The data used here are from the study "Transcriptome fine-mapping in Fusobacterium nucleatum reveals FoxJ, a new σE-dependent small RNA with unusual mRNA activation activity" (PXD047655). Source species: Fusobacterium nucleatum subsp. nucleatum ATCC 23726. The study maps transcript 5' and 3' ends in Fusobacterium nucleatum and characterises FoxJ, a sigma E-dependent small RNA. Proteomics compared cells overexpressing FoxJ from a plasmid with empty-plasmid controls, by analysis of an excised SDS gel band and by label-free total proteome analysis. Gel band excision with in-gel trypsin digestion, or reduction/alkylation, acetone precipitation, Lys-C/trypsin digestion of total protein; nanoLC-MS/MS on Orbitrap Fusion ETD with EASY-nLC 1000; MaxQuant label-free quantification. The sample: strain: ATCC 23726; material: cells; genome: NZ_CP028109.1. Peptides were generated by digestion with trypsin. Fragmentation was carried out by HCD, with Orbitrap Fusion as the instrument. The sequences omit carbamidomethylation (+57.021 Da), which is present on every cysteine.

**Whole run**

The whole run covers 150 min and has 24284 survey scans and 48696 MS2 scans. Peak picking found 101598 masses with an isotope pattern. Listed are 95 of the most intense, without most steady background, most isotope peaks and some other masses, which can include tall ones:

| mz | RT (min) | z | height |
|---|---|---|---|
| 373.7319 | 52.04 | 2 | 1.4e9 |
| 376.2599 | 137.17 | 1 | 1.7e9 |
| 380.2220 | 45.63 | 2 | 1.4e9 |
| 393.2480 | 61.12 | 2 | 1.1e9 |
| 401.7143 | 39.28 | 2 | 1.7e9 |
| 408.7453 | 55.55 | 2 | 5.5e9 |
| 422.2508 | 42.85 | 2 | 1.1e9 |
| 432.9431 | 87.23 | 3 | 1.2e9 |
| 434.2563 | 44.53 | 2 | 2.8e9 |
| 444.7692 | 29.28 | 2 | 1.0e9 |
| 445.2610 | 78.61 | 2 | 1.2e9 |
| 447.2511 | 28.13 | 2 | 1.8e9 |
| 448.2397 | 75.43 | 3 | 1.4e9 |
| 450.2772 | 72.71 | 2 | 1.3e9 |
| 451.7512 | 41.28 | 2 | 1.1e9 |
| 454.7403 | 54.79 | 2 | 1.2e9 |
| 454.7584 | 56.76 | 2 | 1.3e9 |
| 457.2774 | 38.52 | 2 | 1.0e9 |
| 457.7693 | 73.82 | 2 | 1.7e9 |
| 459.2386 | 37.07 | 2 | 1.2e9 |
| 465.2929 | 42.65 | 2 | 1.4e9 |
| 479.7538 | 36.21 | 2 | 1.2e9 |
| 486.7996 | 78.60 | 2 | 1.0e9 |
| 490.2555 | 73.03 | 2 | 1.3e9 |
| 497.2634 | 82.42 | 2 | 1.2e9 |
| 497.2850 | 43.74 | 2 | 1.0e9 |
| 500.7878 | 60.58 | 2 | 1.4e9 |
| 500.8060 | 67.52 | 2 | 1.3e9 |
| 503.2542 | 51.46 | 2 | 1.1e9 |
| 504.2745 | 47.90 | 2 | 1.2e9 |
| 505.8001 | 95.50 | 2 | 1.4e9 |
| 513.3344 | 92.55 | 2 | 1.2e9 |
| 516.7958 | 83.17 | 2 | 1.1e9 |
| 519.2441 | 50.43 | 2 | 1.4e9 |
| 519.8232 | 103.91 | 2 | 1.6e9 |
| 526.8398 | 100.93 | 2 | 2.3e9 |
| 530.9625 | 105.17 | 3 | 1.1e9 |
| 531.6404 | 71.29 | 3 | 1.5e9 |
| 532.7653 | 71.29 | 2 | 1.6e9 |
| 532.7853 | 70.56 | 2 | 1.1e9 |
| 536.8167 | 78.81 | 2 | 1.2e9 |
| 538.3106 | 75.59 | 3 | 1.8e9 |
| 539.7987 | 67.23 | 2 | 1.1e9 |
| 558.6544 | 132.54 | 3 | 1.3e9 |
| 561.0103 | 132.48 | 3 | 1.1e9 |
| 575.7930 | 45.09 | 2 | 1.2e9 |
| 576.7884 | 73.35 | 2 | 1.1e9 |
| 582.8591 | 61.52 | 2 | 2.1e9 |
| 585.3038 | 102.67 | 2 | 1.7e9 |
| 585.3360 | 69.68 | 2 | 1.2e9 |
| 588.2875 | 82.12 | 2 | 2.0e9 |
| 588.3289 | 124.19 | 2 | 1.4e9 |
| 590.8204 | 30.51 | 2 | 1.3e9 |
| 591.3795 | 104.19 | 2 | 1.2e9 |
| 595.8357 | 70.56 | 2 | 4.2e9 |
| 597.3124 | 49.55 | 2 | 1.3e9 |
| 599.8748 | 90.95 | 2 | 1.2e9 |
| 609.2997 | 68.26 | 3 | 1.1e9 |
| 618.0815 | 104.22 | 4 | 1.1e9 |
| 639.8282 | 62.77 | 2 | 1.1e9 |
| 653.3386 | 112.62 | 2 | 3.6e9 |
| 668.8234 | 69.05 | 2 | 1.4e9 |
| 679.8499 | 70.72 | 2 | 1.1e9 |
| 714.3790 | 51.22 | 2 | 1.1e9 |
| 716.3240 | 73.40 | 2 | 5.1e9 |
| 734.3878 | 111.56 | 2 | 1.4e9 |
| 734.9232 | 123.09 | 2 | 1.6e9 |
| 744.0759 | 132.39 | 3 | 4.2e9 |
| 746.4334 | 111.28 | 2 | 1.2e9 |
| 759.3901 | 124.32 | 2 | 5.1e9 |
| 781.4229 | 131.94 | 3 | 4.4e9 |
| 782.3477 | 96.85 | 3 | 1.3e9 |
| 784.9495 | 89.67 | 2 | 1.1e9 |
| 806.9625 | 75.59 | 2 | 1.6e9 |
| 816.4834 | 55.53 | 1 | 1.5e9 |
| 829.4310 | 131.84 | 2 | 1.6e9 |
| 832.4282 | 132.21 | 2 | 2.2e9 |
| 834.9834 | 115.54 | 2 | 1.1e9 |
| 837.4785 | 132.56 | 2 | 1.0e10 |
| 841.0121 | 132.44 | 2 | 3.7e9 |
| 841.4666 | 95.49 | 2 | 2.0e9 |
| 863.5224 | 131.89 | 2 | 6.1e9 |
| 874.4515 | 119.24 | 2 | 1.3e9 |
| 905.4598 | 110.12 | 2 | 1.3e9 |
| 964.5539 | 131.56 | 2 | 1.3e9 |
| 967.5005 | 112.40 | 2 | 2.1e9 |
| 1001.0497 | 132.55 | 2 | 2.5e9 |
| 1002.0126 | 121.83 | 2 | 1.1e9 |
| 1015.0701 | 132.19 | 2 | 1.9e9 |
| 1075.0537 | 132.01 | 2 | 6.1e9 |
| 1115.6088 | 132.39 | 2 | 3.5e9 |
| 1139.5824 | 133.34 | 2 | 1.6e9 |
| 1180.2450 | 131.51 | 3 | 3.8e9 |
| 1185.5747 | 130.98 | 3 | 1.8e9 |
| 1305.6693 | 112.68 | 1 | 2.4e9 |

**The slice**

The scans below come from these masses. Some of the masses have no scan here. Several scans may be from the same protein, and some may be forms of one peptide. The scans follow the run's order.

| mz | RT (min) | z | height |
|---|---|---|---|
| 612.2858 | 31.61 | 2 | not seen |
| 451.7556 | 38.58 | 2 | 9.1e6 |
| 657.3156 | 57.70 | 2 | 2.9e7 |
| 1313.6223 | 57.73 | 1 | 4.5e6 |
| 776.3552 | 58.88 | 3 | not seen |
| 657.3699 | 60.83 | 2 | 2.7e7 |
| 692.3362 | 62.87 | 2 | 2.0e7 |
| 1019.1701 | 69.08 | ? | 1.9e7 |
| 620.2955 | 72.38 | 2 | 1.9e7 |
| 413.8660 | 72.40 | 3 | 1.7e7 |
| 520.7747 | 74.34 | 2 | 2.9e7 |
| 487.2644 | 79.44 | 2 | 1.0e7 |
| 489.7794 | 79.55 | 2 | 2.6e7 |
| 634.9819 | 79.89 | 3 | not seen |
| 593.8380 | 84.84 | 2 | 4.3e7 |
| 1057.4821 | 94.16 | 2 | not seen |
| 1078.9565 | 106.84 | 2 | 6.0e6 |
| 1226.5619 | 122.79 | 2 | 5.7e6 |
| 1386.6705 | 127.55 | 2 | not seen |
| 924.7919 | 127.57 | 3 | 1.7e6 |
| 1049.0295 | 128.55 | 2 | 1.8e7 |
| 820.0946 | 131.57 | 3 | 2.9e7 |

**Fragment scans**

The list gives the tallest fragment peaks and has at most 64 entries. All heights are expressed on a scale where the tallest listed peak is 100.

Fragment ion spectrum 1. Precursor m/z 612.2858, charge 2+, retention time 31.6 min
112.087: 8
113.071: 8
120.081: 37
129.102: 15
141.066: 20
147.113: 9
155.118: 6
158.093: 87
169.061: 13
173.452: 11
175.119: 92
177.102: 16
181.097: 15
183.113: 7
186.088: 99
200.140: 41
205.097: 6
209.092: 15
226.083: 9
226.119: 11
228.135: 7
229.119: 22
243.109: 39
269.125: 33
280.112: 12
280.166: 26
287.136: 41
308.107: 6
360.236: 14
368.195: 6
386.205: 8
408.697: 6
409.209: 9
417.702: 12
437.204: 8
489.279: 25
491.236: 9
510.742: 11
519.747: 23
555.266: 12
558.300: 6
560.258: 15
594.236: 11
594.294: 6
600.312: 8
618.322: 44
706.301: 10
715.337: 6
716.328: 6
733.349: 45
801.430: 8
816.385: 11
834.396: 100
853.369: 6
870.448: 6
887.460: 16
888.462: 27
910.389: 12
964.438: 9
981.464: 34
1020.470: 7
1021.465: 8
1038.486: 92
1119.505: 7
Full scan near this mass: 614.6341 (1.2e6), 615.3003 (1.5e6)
Potential peptides:
  NAGFTDEERGK (confident)
Source protein: Exodeoxyribonuclease III (xth, D5RE30)
Fragment matches:
- 112.087: R-NH3 immonium
- 120.081: F immonium
- 129.102: y1-H2O
- 147.113: y1
- 158.093: a2
- 169.061: b2-NH3
- 177.102: internal GF-CO
- 186.088: b2
- 205.097: internal GF
- 226.083: b3-NH3
- 243.109: b3
- 360.236: y3
- 408.697: y7-H2O²⁺
- 417.702: y7²⁺
- 489.279: y4
- 491.236: y8²⁺
- 510.742: y9-H2O²⁺
- 519.747: y9²⁺
- 555.266: y10²⁺
- 600.312: y5-H2O
- 618.322: y5
- 715.337: y6-H2O
- 716.328: y6-NH3
- 733.349: y6
- 816.385: y7-H2O
- 834.396: y7
- 964.438: y8-NH3
- 981.464: y8
- 1020.470: y9-H2O
- 1021.465: y9-NH3
- 1038.486: y9

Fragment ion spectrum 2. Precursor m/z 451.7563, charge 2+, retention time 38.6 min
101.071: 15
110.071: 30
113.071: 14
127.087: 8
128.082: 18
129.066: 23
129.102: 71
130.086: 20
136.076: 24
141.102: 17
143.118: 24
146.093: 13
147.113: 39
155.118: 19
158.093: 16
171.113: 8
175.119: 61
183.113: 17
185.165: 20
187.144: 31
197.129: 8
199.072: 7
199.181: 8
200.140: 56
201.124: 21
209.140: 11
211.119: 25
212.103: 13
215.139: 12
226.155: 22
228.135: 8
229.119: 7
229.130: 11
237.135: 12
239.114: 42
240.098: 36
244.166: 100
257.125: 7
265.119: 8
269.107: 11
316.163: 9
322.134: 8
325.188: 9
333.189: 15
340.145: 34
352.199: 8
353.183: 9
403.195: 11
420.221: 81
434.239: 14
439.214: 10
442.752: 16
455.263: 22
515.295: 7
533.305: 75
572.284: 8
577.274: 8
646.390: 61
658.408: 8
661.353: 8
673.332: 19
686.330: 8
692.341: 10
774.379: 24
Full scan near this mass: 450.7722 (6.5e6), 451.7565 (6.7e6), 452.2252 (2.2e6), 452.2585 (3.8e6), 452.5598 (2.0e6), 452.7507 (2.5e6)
Potential peptides:
  QQILSSAR (confident)
Source protein: Peptidase M20 domain-containing protein 2 (amaA, D5RD34)
Fragment matches:
- 101.071: a1
- 158.093: y1-NH3
- 175.119: y1
- 229.130: a2
- 239.114: b2-H2O
- 240.098: b2-NH3
- 257.125: b2
- 316.163: y3-NH3
- 333.189: y3
- 352.199: b3-H2O
- 353.183: b3-NH3
- 403.195: y4-NH3
- 420.221: y4
- 442.752: parent-H2O²⁺
- 515.295: y5-H2O
- 533.305: y5
- 646.390: y6

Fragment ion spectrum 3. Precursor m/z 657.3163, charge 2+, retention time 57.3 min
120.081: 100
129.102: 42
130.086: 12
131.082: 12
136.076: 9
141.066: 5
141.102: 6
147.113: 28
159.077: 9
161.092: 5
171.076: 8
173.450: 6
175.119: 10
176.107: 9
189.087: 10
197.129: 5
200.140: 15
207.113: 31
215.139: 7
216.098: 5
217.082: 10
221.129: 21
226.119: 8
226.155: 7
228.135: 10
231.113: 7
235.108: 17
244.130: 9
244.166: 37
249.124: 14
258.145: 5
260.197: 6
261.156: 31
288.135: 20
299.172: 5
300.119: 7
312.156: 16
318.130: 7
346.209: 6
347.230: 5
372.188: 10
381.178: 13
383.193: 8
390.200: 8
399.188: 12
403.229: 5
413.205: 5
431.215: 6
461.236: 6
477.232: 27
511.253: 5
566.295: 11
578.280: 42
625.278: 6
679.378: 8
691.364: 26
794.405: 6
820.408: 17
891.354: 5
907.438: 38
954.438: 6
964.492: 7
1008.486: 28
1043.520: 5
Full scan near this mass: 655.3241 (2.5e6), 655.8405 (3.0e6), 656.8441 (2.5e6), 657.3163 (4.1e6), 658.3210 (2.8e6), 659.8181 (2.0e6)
Potential peptides:
  GTFTSEITSENK (confident)
Source protein: Uncharacterized protein (HMPREF0397_0003, D5R9W8)
Fragment matches:
- 120.081: F immonium
- 129.102: y1-H2O
- 130.086: y1-NH3
- 131.082: a2
- 141.066: b2-H2O
- 147.113: y1
- 159.077: b2
- 161.092: internal TS-CO
- 171.076: internal TS-H2O
- 189.087: internal TS
- 197.129: internal IT-H2O
- 215.139: internal IT
- 217.082: internal SE
- 221.129: internal TF-CO
- 231.113: internal TF-H2O
- 244.130: y2-NH3
- 249.124: internal TF
- 261.156: y2
- 288.135: b3-H2O
- 300.119: internal TSE-H2O
- 318.130: internal TSE
- 372.188: y3-H2O
- 390.200: y3
- 431.215: internal TSEI
- 477.232: y4
- 578.280: y5
- 691.364: y6
- 820.408: y7
- 907.438: y8
- 1008.486: y9

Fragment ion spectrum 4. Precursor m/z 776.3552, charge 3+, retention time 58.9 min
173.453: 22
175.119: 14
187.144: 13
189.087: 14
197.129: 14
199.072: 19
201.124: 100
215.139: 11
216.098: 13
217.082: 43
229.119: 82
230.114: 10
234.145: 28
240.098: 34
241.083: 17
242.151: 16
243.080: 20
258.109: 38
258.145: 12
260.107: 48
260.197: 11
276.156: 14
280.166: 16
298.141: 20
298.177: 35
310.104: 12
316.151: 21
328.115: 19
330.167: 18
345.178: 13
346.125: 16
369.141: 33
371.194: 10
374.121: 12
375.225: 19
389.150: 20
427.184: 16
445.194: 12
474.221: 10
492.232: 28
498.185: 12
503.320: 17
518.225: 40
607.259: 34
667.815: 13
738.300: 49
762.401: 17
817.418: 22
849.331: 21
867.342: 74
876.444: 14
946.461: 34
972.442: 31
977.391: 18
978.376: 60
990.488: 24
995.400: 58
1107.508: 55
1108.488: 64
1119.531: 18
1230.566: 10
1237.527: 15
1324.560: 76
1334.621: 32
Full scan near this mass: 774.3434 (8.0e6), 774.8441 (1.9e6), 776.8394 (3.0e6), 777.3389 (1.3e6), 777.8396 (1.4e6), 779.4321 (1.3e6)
Potential peptides:
  MQEQEFSLSQENNSGDKVEK (confident)
Source protein: Uncharacterized protein (HMPREF0397_0003, D5R9W8)
Fragment matches:
- 243.080: b2-NH3
- 258.145: y2-H2O
- 260.107: b2
- 276.156: y2
- 375.225: y3
- 389.150: b3
- 503.320: y4
- 667.815: y12²⁺
- 762.401: y7
- 876.444: y8
- 990.488: y9
- 1119.531: y10
- 1230.566: y11-NH3
- 1334.621: y12
Probably co-isolated: VESELQEMDEESK, 2+, precursor 776.84. Ions: b2 229.119, y2 234.145, b3 316.151, b4 445.194, y4 492.232, y5 607.259, y6 738.300, y7 867.342, y8 995.400, y9 1108.488, y10 1237.527, y11 1324.560

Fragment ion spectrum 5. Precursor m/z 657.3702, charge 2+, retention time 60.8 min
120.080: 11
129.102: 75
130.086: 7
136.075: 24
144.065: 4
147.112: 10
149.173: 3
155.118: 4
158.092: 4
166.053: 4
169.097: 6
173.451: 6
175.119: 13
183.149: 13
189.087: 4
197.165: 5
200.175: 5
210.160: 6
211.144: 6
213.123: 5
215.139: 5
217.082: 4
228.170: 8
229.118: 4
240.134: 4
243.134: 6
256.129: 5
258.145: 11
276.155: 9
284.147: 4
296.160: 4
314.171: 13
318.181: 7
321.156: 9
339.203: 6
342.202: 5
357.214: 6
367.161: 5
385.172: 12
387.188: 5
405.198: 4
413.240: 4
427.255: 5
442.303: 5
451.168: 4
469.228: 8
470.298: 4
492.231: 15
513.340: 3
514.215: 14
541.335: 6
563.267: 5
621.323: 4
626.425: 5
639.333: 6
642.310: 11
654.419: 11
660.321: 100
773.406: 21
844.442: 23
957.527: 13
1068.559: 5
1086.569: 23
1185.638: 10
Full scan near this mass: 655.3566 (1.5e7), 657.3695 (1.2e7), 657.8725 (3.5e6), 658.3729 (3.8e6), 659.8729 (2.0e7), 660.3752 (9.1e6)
Potential peptides:
  KVELALPASEEK (confident)
Source protein: Uncharacterized protein (HMPREF0397_0003, D5R9W8)
Fragment matches:
- 129.102: y1-H2O
- 130.086: y1-NH3
- 147.112: y1
- 169.097: internal PA
- 189.087: internal SE-CO
- 200.175: a2
- 210.160: b2-H2O
- 211.144: b2-NH3
- 215.139: internal EL-CO
- 217.082: internal SE
- 228.170: b2
- 229.118: internal VE
- 243.134: internal EL
- 256.129: internal PAS
- 258.145: y2-H2O
- 276.155: y2
- 296.160: internal ELA-H2O
- 314.171: internal ELA
- 339.203: b3-H2O
- 342.202: internal VEL
- 357.214: b3
- 385.172: internal PASE
- 387.188: y3-H2O
- 405.198: y3
- 413.240: internal VELA
- 427.255: internal ELAL
- 442.303: a4
- 470.298: b4
- 492.231: y4
- 513.340: a5
- 514.215: internal PASEE
- 541.335: b5
- 563.267: y5
- 626.425: a6
- 642.310: y6-H2O
- 654.419: b6
- 660.321: y6
- 773.406: y7
- 844.442: y8
- 957.527: y9
- 1068.559: y10-H2O
- 1086.569: y10
- 1185.638: y11

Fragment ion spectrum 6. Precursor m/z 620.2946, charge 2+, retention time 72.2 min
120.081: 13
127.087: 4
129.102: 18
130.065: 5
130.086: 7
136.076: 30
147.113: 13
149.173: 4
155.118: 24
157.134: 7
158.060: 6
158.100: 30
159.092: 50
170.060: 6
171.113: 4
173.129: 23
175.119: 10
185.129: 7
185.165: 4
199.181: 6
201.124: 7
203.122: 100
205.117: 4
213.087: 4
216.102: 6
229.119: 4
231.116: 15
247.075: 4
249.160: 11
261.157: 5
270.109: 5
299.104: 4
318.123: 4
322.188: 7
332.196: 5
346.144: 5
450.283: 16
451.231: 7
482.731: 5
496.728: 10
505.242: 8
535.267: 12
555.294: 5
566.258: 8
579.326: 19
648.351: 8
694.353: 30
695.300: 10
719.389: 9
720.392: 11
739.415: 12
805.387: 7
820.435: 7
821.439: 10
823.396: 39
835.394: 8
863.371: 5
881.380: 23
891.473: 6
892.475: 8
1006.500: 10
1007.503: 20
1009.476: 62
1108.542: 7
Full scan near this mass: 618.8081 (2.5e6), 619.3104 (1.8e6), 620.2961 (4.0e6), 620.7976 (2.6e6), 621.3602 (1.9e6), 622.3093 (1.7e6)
Potential peptides:
  MVWEDEFRK (confident)
Source protein: Exodeoxyribonuclease III (xth, D5RE30)
Fragment matches:
- 120.081: F immonium
- 129.102: y1-H2O
- 130.086: y1-NH3
- 147.113: y1
- 159.092: W immonium
- 203.122: a2
- 231.116: b2
- 450.283: y3
- 496.728: y7-NH3²⁺
- 505.242: y7²⁺
- 579.326: y4
- 694.353: y5
- 805.387: y6-H2O
- 823.396: y6
- 1009.476: y7
- 1108.542: y8

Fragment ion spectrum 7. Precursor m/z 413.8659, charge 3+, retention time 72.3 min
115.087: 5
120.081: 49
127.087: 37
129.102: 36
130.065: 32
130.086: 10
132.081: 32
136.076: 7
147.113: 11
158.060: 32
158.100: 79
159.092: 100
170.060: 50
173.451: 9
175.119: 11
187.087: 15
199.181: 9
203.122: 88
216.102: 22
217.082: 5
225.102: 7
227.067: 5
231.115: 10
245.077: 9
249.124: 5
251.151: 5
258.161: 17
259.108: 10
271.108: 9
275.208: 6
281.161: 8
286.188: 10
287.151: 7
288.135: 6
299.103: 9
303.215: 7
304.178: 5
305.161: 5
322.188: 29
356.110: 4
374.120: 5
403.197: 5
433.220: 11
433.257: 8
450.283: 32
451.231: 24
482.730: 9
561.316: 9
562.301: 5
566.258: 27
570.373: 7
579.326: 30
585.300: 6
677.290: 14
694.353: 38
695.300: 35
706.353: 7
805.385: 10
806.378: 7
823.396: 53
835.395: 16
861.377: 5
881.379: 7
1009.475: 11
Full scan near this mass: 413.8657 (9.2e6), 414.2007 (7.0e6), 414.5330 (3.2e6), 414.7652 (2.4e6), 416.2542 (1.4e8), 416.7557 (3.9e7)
Same neutral mass as scan 6, at another charge and at about the same time. The peaks in common include scan 6's b2, y1, y3, y4, y5, y6 and y7.
Potential peptides:
  MVWEDEFRK (confident)
Source protein: Exodeoxyribonuclease III (xth, D5RE30)
Fragment matches:
- 120.081: F immonium
- 129.102: y1-H2O
- 130.086: y1-NH3
- 147.113: y1
- 159.092: W immonium
- 203.122: a2
- 217.082: internal ED-CO
- 227.067: internal ED-H2O
- 231.115: b2
- 245.077: internal ED
- 281.161: y4-H2O²⁺
- 286.188: y2-NH3
- 303.215: y2
- 304.178: internal FR
- 356.110: internal EDE-H2O
- 374.120: internal EDE
- 403.197: y6-H2O²⁺
- 433.220: internal EFR
- 433.257: y3-NH3
- 450.283: y3
- 561.316: y4-H2O
- 562.301: y4-NH3
- 579.326: y4
- 694.353: y5
- 805.385: y6-H2O
- 823.396: y6
- 1009.475: y7

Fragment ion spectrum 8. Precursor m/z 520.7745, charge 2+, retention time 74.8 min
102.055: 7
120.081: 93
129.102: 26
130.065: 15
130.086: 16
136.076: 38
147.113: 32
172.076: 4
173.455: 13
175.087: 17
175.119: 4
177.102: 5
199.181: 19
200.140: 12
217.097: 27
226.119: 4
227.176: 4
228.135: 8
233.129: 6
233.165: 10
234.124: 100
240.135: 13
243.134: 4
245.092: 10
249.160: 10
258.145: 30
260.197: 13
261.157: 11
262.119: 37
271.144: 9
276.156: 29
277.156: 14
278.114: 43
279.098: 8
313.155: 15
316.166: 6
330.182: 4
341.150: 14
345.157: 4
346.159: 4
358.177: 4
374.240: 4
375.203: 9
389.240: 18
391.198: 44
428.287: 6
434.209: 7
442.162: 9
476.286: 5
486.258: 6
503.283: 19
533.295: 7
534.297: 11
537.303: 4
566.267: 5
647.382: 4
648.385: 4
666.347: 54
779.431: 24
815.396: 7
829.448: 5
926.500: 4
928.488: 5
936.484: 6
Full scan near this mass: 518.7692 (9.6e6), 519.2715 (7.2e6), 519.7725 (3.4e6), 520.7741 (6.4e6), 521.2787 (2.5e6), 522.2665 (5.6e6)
Potential peptides:
  NFIYNIEK (confident)
Source protein: Uncharacterized protein (HMPREF0397_0003, D5R9W8)
Fragment matches:
- 102.055: E immonium
- 120.081: F immonium
- 129.102: y1-H2O
- 130.086: y1-NH3
- 136.076: Y immonium
- 147.113: y1
- 200.140: internal NI-CO
- 228.135: internal NI
- 234.124: a2
- 243.134: internal IE
- 245.092: b2-NH3
- 249.160: internal IY-CO
- 258.145: y2-H2O
- 262.119: b2
- 276.156: y2
- 277.156: internal IY
- 278.114: internal YN
- 358.177: b3-NH3
- 375.203: b3
- 389.240: y3
- 391.198: internal IYN
- 486.258: y4-NH3
- 503.283: y4
- 666.347: y5
- 779.431: y6
- 926.500: y7

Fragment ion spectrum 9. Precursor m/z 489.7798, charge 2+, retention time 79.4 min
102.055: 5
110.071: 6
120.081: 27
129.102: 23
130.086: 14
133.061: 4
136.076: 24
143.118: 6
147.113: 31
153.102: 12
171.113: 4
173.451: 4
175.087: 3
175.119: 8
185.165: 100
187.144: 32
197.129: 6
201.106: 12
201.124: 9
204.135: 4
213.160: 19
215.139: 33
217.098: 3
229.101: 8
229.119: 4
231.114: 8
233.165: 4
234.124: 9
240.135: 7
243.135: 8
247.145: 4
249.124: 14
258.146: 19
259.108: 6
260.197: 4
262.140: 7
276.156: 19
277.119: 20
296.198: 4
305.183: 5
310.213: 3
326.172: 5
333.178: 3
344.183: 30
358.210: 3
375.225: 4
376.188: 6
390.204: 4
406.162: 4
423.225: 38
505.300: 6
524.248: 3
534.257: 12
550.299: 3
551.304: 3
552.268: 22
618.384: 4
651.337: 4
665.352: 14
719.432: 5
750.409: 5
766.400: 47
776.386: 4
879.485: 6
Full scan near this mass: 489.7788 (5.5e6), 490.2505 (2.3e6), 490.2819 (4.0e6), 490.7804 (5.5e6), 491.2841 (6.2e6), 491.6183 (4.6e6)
Potential peptides:
  VITLEFEK (confident)
Source protein: Exodeoxyribonuclease III (xth, D5RE30)
Fragment matches:
- 102.055: E immonium
- 120.081: F immonium
- 129.102: y1-H2O
- 130.086: y1-NH3
- 147.113: y1
- 185.165: a2
- 187.144: internal IT-CO
- 197.129: internal IT-H2O
- 213.160: b2
- 215.139: internal IT
- 243.135: internal LE
- 249.124: internal EF-CO
- 258.146: y2-H2O
- 259.108: internal EF-H2O
- 276.156: y2
- 277.119: internal EF
- 296.198: b3-H2O
- 326.172: internal TLE-H2O
- 333.178: y5²⁺
- 344.183: internal TLE
- 390.204: internal LEF
- 406.162: internal EFE
- 423.225: y3
- 534.257: y4-H2O
- 552.268: y4
- 665.352: y5
- 766.400: y6
- 879.485: y7

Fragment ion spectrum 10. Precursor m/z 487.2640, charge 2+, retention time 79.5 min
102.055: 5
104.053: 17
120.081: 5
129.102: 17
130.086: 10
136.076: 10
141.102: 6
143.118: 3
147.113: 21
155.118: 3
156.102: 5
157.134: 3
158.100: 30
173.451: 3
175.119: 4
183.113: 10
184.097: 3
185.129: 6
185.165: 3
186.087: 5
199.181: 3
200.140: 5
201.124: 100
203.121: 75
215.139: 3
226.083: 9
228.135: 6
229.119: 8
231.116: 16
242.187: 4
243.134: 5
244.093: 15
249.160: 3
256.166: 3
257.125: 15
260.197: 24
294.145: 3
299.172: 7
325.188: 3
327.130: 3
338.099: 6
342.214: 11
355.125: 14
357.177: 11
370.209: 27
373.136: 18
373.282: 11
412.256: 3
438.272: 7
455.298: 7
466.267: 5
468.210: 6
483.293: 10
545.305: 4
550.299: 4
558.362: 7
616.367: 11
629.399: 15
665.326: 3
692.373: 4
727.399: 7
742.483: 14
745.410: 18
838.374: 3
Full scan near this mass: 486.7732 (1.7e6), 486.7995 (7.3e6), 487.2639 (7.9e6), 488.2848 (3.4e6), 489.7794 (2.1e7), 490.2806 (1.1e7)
Potential peptides:
  DLENELLK (possible)
  DIENEIIK (possible)
The sequence fits with Ile and with Leu.
Source protein: Uncharacterized protein (HMPREF0397_0003, D5R9W8)
Fragment matches (top candidate):
- 102.055: E immonium
- 129.102: y1-H2O
- 130.086: y1-NH3
- 147.113: y1
- 201.124: a2
- 229.119: b2
- 242.187: y2-H2O
- 260.197: y2
- 355.125: internal ENE-H2O
- 357.177: internal LEN
- 373.136: internal ENE
- 373.282: y3
- 616.367: y5
- 727.399: y6-H2O
- 745.410: y6

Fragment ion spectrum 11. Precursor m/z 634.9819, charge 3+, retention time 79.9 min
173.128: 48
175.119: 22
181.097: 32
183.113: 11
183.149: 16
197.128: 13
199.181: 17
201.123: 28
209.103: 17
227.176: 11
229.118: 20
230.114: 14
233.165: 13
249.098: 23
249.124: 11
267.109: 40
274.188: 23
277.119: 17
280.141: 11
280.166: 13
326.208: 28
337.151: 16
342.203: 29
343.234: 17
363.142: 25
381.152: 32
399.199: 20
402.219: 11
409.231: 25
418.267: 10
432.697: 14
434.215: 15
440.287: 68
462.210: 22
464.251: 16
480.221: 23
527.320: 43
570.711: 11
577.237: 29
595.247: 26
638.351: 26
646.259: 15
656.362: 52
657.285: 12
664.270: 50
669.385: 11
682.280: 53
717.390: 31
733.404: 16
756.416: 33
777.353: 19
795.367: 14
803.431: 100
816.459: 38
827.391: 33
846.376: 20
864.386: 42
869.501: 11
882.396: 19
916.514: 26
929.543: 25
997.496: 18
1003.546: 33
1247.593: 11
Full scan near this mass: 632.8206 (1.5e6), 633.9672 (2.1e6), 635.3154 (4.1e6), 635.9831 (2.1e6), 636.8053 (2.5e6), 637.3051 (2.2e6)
Potential peptides:
  QEPLSVSYGLGIEEHDK as its M+2 isotope (likely)
Source protein: Exodeoxyribonuclease III (xth, D5RE30), if the peptide is right
Fragment matches:
- 230.114: a2
- 337.151: b3-H2O
- 399.199: y3
- 657.285: y5
- 827.391: y7
- 997.496: y9
- 1247.593: y11

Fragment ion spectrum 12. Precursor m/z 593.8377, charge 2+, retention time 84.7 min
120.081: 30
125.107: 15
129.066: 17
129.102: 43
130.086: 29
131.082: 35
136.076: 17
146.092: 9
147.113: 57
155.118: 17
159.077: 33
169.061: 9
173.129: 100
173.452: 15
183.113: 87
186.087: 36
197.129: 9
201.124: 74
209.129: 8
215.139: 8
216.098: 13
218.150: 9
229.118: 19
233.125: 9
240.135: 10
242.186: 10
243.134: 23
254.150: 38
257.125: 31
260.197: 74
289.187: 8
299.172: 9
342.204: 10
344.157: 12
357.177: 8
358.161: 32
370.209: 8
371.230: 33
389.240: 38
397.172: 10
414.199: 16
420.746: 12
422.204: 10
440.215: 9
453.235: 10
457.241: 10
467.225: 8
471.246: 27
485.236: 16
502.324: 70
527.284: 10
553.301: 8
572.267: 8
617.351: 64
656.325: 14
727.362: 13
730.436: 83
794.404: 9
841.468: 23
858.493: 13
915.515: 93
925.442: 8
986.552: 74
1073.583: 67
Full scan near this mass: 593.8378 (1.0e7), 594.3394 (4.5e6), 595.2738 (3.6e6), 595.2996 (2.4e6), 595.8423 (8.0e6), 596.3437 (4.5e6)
Potential peptides:
  LSAGQLDLELK (confident)
Source protein: Exodeoxyribonuclease III (xth, D5RE30)
Fragment matches:
- 129.066: internal AG
- 129.102: y1-H2O
- 130.086: y1-NH3
- 131.082: internal SA-CO
- 147.113: y1
- 159.077: internal SA
- 173.129: a2
- 183.113: b2-H2O
- 186.087: internal GQ
- 201.124: b2
- 215.139: internal LE-CO
- 216.098: internal SAG
- 229.118: internal LD
- 242.186: y2-H2O
- 243.134: internal LE
- 254.150: b3-H2O
- 257.125: internal AGQ
- 260.197: y2
- 299.172: internal GQL
- 342.204: internal LDL
- 344.157: internal SAGQ
- 357.177: internal QLD
- 358.161: internal DLE
- 370.209: internal AGQL
- 371.230: y3-H2O
- 389.240: y3
- 414.199: internal GQLD
- 420.746: y7-H2O²⁺
- 440.215: b5-NH3
- 457.241: b5
- 471.246: internal LDLE
- 502.324: y4
- 553.301: b6-NH3
- 617.351: y5
- 730.436: y6
- 841.468: y7-NH3
- 858.493: y7
- 915.515: y8
- 986.552: y9
- 1073.583: y10

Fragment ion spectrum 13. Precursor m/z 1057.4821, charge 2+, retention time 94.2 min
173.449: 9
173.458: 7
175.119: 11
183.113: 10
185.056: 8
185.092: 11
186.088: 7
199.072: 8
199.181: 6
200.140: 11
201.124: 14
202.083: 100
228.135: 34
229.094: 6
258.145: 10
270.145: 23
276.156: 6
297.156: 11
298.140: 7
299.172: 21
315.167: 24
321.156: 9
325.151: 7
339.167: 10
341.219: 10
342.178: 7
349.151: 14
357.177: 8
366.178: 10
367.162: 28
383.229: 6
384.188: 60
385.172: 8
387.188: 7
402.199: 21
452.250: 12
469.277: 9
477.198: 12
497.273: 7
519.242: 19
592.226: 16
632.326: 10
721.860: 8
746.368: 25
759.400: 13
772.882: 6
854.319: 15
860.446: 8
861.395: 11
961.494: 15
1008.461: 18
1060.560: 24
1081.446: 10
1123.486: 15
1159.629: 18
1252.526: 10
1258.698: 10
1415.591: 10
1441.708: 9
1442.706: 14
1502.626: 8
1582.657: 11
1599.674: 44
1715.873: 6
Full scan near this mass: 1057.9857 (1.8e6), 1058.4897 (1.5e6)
Potential peptides:
  SNISLPSYEDFDNLNEEK (confident)
Source protein: DUF1963 domain-containing protein (HMPREF0397_0534, D5RBE9)
Fragment matches:
- 183.113: internal IS-H2O
- 185.056: b2-NH3
- 185.092: internal PS
- 200.140: internal NI-CO
- 201.124: internal IS
- 202.083: b2
- 228.135: internal NI
- 258.145: y2-H2O
- 276.156: y2
- 297.156: b3-H2O
- 298.140: b3-NH3
- 315.167: b3
- 339.167: internal LNE-H2O
- 342.178: internal NLN
- 357.177: internal LNE
- 384.188: b4-H2O
- 385.172: b4-NH3
- 387.188: y3-H2O
- 402.199: b4
- 477.198: internal PSYE
- 497.273: b5-H2O
- 519.242: y4
- 592.226: internal PSYED
- 632.326: y5
- 746.368: y6
- 861.395: y7
- 1008.461: y8
- 1123.486: y9
- 1252.526: y10
- 1415.591: y11
- 1502.626: y12
- 1582.657: y13-NH3
- 1599.674: y13

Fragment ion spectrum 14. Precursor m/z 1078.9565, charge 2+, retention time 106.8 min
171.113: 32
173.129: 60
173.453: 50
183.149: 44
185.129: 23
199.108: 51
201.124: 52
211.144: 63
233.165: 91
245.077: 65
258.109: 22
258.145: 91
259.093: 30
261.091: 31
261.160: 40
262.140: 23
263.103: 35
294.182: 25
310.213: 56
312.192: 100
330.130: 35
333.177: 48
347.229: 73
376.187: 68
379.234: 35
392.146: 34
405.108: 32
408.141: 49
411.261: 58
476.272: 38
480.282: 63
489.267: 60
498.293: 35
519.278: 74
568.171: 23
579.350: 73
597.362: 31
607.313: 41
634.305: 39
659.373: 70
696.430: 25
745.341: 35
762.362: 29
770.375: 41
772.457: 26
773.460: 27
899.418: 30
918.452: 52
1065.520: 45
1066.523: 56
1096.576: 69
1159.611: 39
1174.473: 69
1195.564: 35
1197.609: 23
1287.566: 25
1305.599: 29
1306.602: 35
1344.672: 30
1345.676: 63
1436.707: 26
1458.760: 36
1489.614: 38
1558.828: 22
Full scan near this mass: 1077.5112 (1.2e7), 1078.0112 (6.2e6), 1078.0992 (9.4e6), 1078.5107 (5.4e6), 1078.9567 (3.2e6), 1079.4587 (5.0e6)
Potential peptides:
  LFDEYSDICDEYMESLK (confident)
Source protein: DUF1963 domain-containing protein (HMPREF0397_0534, D5RBE9)
Fragment matches:
- 233.165: a2
- 261.160: b2
- 347.229: y3
- 376.187: b3
- 476.272: y4
- 607.313: y5
- 770.375: y6
- 899.418: y7
- 1174.473: y9
- 1287.566: y10
- 1489.614: y12

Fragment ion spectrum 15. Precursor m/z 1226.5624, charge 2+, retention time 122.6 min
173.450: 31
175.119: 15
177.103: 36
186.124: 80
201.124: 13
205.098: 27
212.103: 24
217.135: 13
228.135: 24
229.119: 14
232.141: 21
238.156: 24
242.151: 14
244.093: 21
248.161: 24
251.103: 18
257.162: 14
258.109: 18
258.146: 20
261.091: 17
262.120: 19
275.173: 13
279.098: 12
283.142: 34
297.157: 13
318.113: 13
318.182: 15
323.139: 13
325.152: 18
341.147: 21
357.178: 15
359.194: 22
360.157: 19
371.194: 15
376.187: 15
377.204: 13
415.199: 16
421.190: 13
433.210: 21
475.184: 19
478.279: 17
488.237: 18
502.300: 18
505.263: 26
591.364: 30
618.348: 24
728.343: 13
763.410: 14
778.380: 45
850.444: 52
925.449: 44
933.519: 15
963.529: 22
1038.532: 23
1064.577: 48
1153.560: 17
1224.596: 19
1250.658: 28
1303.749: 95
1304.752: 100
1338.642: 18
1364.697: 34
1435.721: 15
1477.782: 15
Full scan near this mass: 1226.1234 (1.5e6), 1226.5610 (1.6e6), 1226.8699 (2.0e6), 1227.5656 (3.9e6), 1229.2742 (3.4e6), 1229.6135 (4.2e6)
Potential peptides:
  GFLDYFNEQNADIFCLQETK (confident)
Source protein: Exodeoxyribonuclease III (xth, D5RE30)
Fragment matches:
- 177.103: a2
- 205.098: b2
- 248.161: y2
- 318.182: b3
- 359.194: y3-H2O
- 371.194: internal LQE
- 376.187: internal FLD
- 377.204: y3
- 415.199: b4-H2O
- 421.190: internal IFC
- 433.210: b4
- 488.237: y4-NH3
- 505.263: y4
- 618.348: y5
- 778.380: y6
- 925.449: y7
- 1038.532: y8
- 1153.560: y9
- 1224.596: y10
- 1338.642: y11

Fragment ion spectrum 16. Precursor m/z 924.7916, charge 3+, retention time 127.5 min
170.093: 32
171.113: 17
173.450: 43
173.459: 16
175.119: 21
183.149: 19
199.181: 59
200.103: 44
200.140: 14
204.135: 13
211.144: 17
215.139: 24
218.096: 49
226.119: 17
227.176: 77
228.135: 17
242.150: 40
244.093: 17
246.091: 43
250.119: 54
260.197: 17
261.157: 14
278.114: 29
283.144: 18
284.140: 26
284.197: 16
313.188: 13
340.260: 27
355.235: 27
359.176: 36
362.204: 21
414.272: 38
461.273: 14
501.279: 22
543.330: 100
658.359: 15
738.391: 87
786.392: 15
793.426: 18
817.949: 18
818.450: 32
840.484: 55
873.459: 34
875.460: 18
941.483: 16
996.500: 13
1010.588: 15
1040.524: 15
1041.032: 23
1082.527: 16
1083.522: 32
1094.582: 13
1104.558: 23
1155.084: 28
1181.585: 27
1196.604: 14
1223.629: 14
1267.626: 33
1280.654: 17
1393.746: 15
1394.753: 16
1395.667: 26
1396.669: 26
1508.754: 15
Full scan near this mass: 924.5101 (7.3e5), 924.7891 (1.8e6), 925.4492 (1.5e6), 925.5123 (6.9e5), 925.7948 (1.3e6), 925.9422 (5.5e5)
Potential peptides:
  GAALASDTELEITNYETSFANLVTNK (probable)
Source protein: Peptidase M20 domain-containing protein 2 (amaA, D5RD34)
Fragment matches:
- 200.103: b3
- 261.157: y2
- 313.188: b4
- 362.204: y3
- 461.273: y4
- 1094.582: y10
- 1223.629: y11

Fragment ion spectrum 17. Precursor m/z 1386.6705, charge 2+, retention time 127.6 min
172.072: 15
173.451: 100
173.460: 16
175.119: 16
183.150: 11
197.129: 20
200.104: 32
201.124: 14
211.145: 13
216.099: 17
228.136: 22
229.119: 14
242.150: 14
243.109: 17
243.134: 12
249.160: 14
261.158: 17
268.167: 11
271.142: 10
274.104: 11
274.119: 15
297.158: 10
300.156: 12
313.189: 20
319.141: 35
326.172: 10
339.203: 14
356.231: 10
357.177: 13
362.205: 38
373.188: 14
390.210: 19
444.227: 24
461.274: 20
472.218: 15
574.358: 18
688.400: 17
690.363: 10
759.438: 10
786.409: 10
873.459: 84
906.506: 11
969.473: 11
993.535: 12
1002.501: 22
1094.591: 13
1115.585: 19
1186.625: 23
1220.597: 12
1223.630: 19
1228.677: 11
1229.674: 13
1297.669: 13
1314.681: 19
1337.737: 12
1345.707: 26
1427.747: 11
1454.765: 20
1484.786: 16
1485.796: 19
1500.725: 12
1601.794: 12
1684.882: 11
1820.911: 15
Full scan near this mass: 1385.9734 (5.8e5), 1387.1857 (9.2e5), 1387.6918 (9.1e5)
Same neutral mass as scan 16, at another charge and at about the same time. The peaks in common include scan 16's b3, b4, y2, y3, y4, y10 and y11.
Potential peptides:
  GAALASDTELEITNYETSFANLVTNK (probable)
Source protein: Peptidase M20 domain-containing protein 2 (amaA, D5RD34)
Fragment matches:
- 200.104: b3
- 261.158: y2
- 274.104: internal ASD
- 313.189: b4
- 362.205: y3
- 461.274: y4
- 574.358: y5
- 688.400: y6
- 759.438: y7
- 906.506: y8
- 993.535: y9
- 1094.591: y10
- 1223.630: y11
- 1500.725: y13
- 1601.794: y14

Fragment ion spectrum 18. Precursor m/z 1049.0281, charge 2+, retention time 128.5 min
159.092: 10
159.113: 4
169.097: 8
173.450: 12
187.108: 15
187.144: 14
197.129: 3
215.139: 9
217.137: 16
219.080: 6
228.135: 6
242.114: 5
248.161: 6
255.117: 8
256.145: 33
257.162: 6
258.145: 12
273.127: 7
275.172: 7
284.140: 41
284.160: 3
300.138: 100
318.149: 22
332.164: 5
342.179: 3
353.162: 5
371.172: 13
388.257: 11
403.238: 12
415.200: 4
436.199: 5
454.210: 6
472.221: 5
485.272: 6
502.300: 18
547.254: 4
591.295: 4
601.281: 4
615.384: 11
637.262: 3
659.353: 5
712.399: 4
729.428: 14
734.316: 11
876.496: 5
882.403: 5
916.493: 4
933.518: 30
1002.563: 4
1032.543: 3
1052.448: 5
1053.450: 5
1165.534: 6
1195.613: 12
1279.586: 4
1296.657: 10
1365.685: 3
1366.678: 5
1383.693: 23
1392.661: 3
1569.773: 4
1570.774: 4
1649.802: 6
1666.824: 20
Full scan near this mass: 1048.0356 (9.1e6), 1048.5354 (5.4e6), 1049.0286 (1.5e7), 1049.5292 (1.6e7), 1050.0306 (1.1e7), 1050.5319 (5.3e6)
Potential peptides: no confident match

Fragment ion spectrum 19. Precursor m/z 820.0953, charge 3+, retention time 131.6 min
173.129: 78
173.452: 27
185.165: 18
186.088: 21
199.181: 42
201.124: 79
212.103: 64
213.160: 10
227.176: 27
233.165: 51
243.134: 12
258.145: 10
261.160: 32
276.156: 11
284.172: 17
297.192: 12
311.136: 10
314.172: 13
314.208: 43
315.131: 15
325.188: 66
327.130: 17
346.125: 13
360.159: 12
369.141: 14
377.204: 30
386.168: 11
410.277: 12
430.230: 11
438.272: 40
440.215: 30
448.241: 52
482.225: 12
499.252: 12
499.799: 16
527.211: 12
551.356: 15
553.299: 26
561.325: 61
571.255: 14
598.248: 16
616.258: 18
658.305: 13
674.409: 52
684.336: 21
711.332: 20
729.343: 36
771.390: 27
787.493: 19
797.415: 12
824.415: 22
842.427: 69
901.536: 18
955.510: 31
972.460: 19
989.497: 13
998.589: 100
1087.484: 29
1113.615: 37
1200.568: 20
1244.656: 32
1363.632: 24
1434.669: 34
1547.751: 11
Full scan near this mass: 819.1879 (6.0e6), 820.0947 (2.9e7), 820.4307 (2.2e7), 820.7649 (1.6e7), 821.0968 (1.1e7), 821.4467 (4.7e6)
Potential peptides:
  SLLVANAELIAYIDCATNELHK (probable)
Source protein: Uncharacterized protein (HMPREF0397_0003, D5R9W8)
Fragment matches:
- 173.129: a2
- 201.124: b2
- 284.172: y2
- 314.172: internal AEL
- 314.208: b3
- 315.131: internal NAE
- 386.168: internal ANAE
- 972.460: y8
- 1087.484: y9
- 1200.568: y10
- 1363.632: y11
- 1434.669: y12
- 1547.751: y13

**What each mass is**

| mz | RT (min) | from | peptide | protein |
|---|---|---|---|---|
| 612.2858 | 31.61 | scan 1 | NAGFTDEERGK | xth |
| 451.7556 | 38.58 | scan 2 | QQILSSAR | amaA |
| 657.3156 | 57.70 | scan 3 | GTFTSEITSENK | Uncharacterized protein (D5R9W8) |
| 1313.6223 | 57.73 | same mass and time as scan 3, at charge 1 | GTFTSEITSENK | Uncharacterized protein (D5R9W8) |
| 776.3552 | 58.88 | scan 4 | MQEQEFSLSQENNSGDKVEK | Uncharacterized protein (D5R9W8) |
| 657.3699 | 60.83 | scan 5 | KVELALPASEEK | Uncharacterized protein (D5R9W8) |
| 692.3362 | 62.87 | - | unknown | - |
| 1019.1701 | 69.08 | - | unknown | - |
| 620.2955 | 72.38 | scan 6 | MVWEDEFRK | xth |
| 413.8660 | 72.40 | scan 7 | MVWEDEFRK | xth |
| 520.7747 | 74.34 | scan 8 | NFIYNIEK | Uncharacterized protein (D5R9W8) |
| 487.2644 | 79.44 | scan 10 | DLENELLK (I or L uncertain) | Uncharacterized protein (D5R9W8) |
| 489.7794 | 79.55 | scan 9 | VITLEFEK | xth |
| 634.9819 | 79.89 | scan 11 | QEPLSVSYGLGIEEHDK as its M+2 isotope (uncertain) | xth, if the peptide is right |
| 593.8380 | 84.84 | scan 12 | LSAGQLDLELK | xth |
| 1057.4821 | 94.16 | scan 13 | SNISLPSYEDFDNLNEEK | DUF1963 domain-containing protein (D5RBE9) |
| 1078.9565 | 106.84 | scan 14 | LFDEYSDICDEYMESLK | DUF1963 domain-containing protein (D5RBE9) |
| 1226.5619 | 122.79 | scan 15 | GFLDYFNEQNADIFCLQETK | xth |
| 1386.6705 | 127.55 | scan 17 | GAALASDTELEITNYETSFANLVTNK | amaA |
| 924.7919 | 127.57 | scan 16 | GAALASDTELEITNYETSFANLVTNK | amaA |
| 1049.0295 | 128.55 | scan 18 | unknown | - |
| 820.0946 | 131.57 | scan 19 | SLLVANAELIAYIDCATNELHK | Uncharacterized protein (D5R9W8) |

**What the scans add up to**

- Scans 1, 6, 7, 9, 12 and 15: 5 peptides of Exodeoxyribonuclease III (xth, D5RE30). These scans cover residues 18-48, 91-98, 120-128 and 163-173 of its 253 residues. Scan 11 may belong here too.
- Scans 2, 16 and 17: 2 peptides of Peptidase M20 domain-containing protein 2 (amaA, D5RD34). These scans cover residues 210-217 and 263-288 of its 392 residues.
- Scans 3, 4, 5, 8, 10 and 19: 6 peptides of Uncharacterized protein (HMPREF0397_0003, D5R9W8). These scans cover residues 1-20, 32-65, 82-89, 114-121 and 295-306 of its 329 residues.
- Scans 13 and 14: 2 peptides of DUF1963 domain-containing protein (HMPREF0397_0534, D5RBE9). These scans cover residues 139-156 and 175-191 of its 288 residues.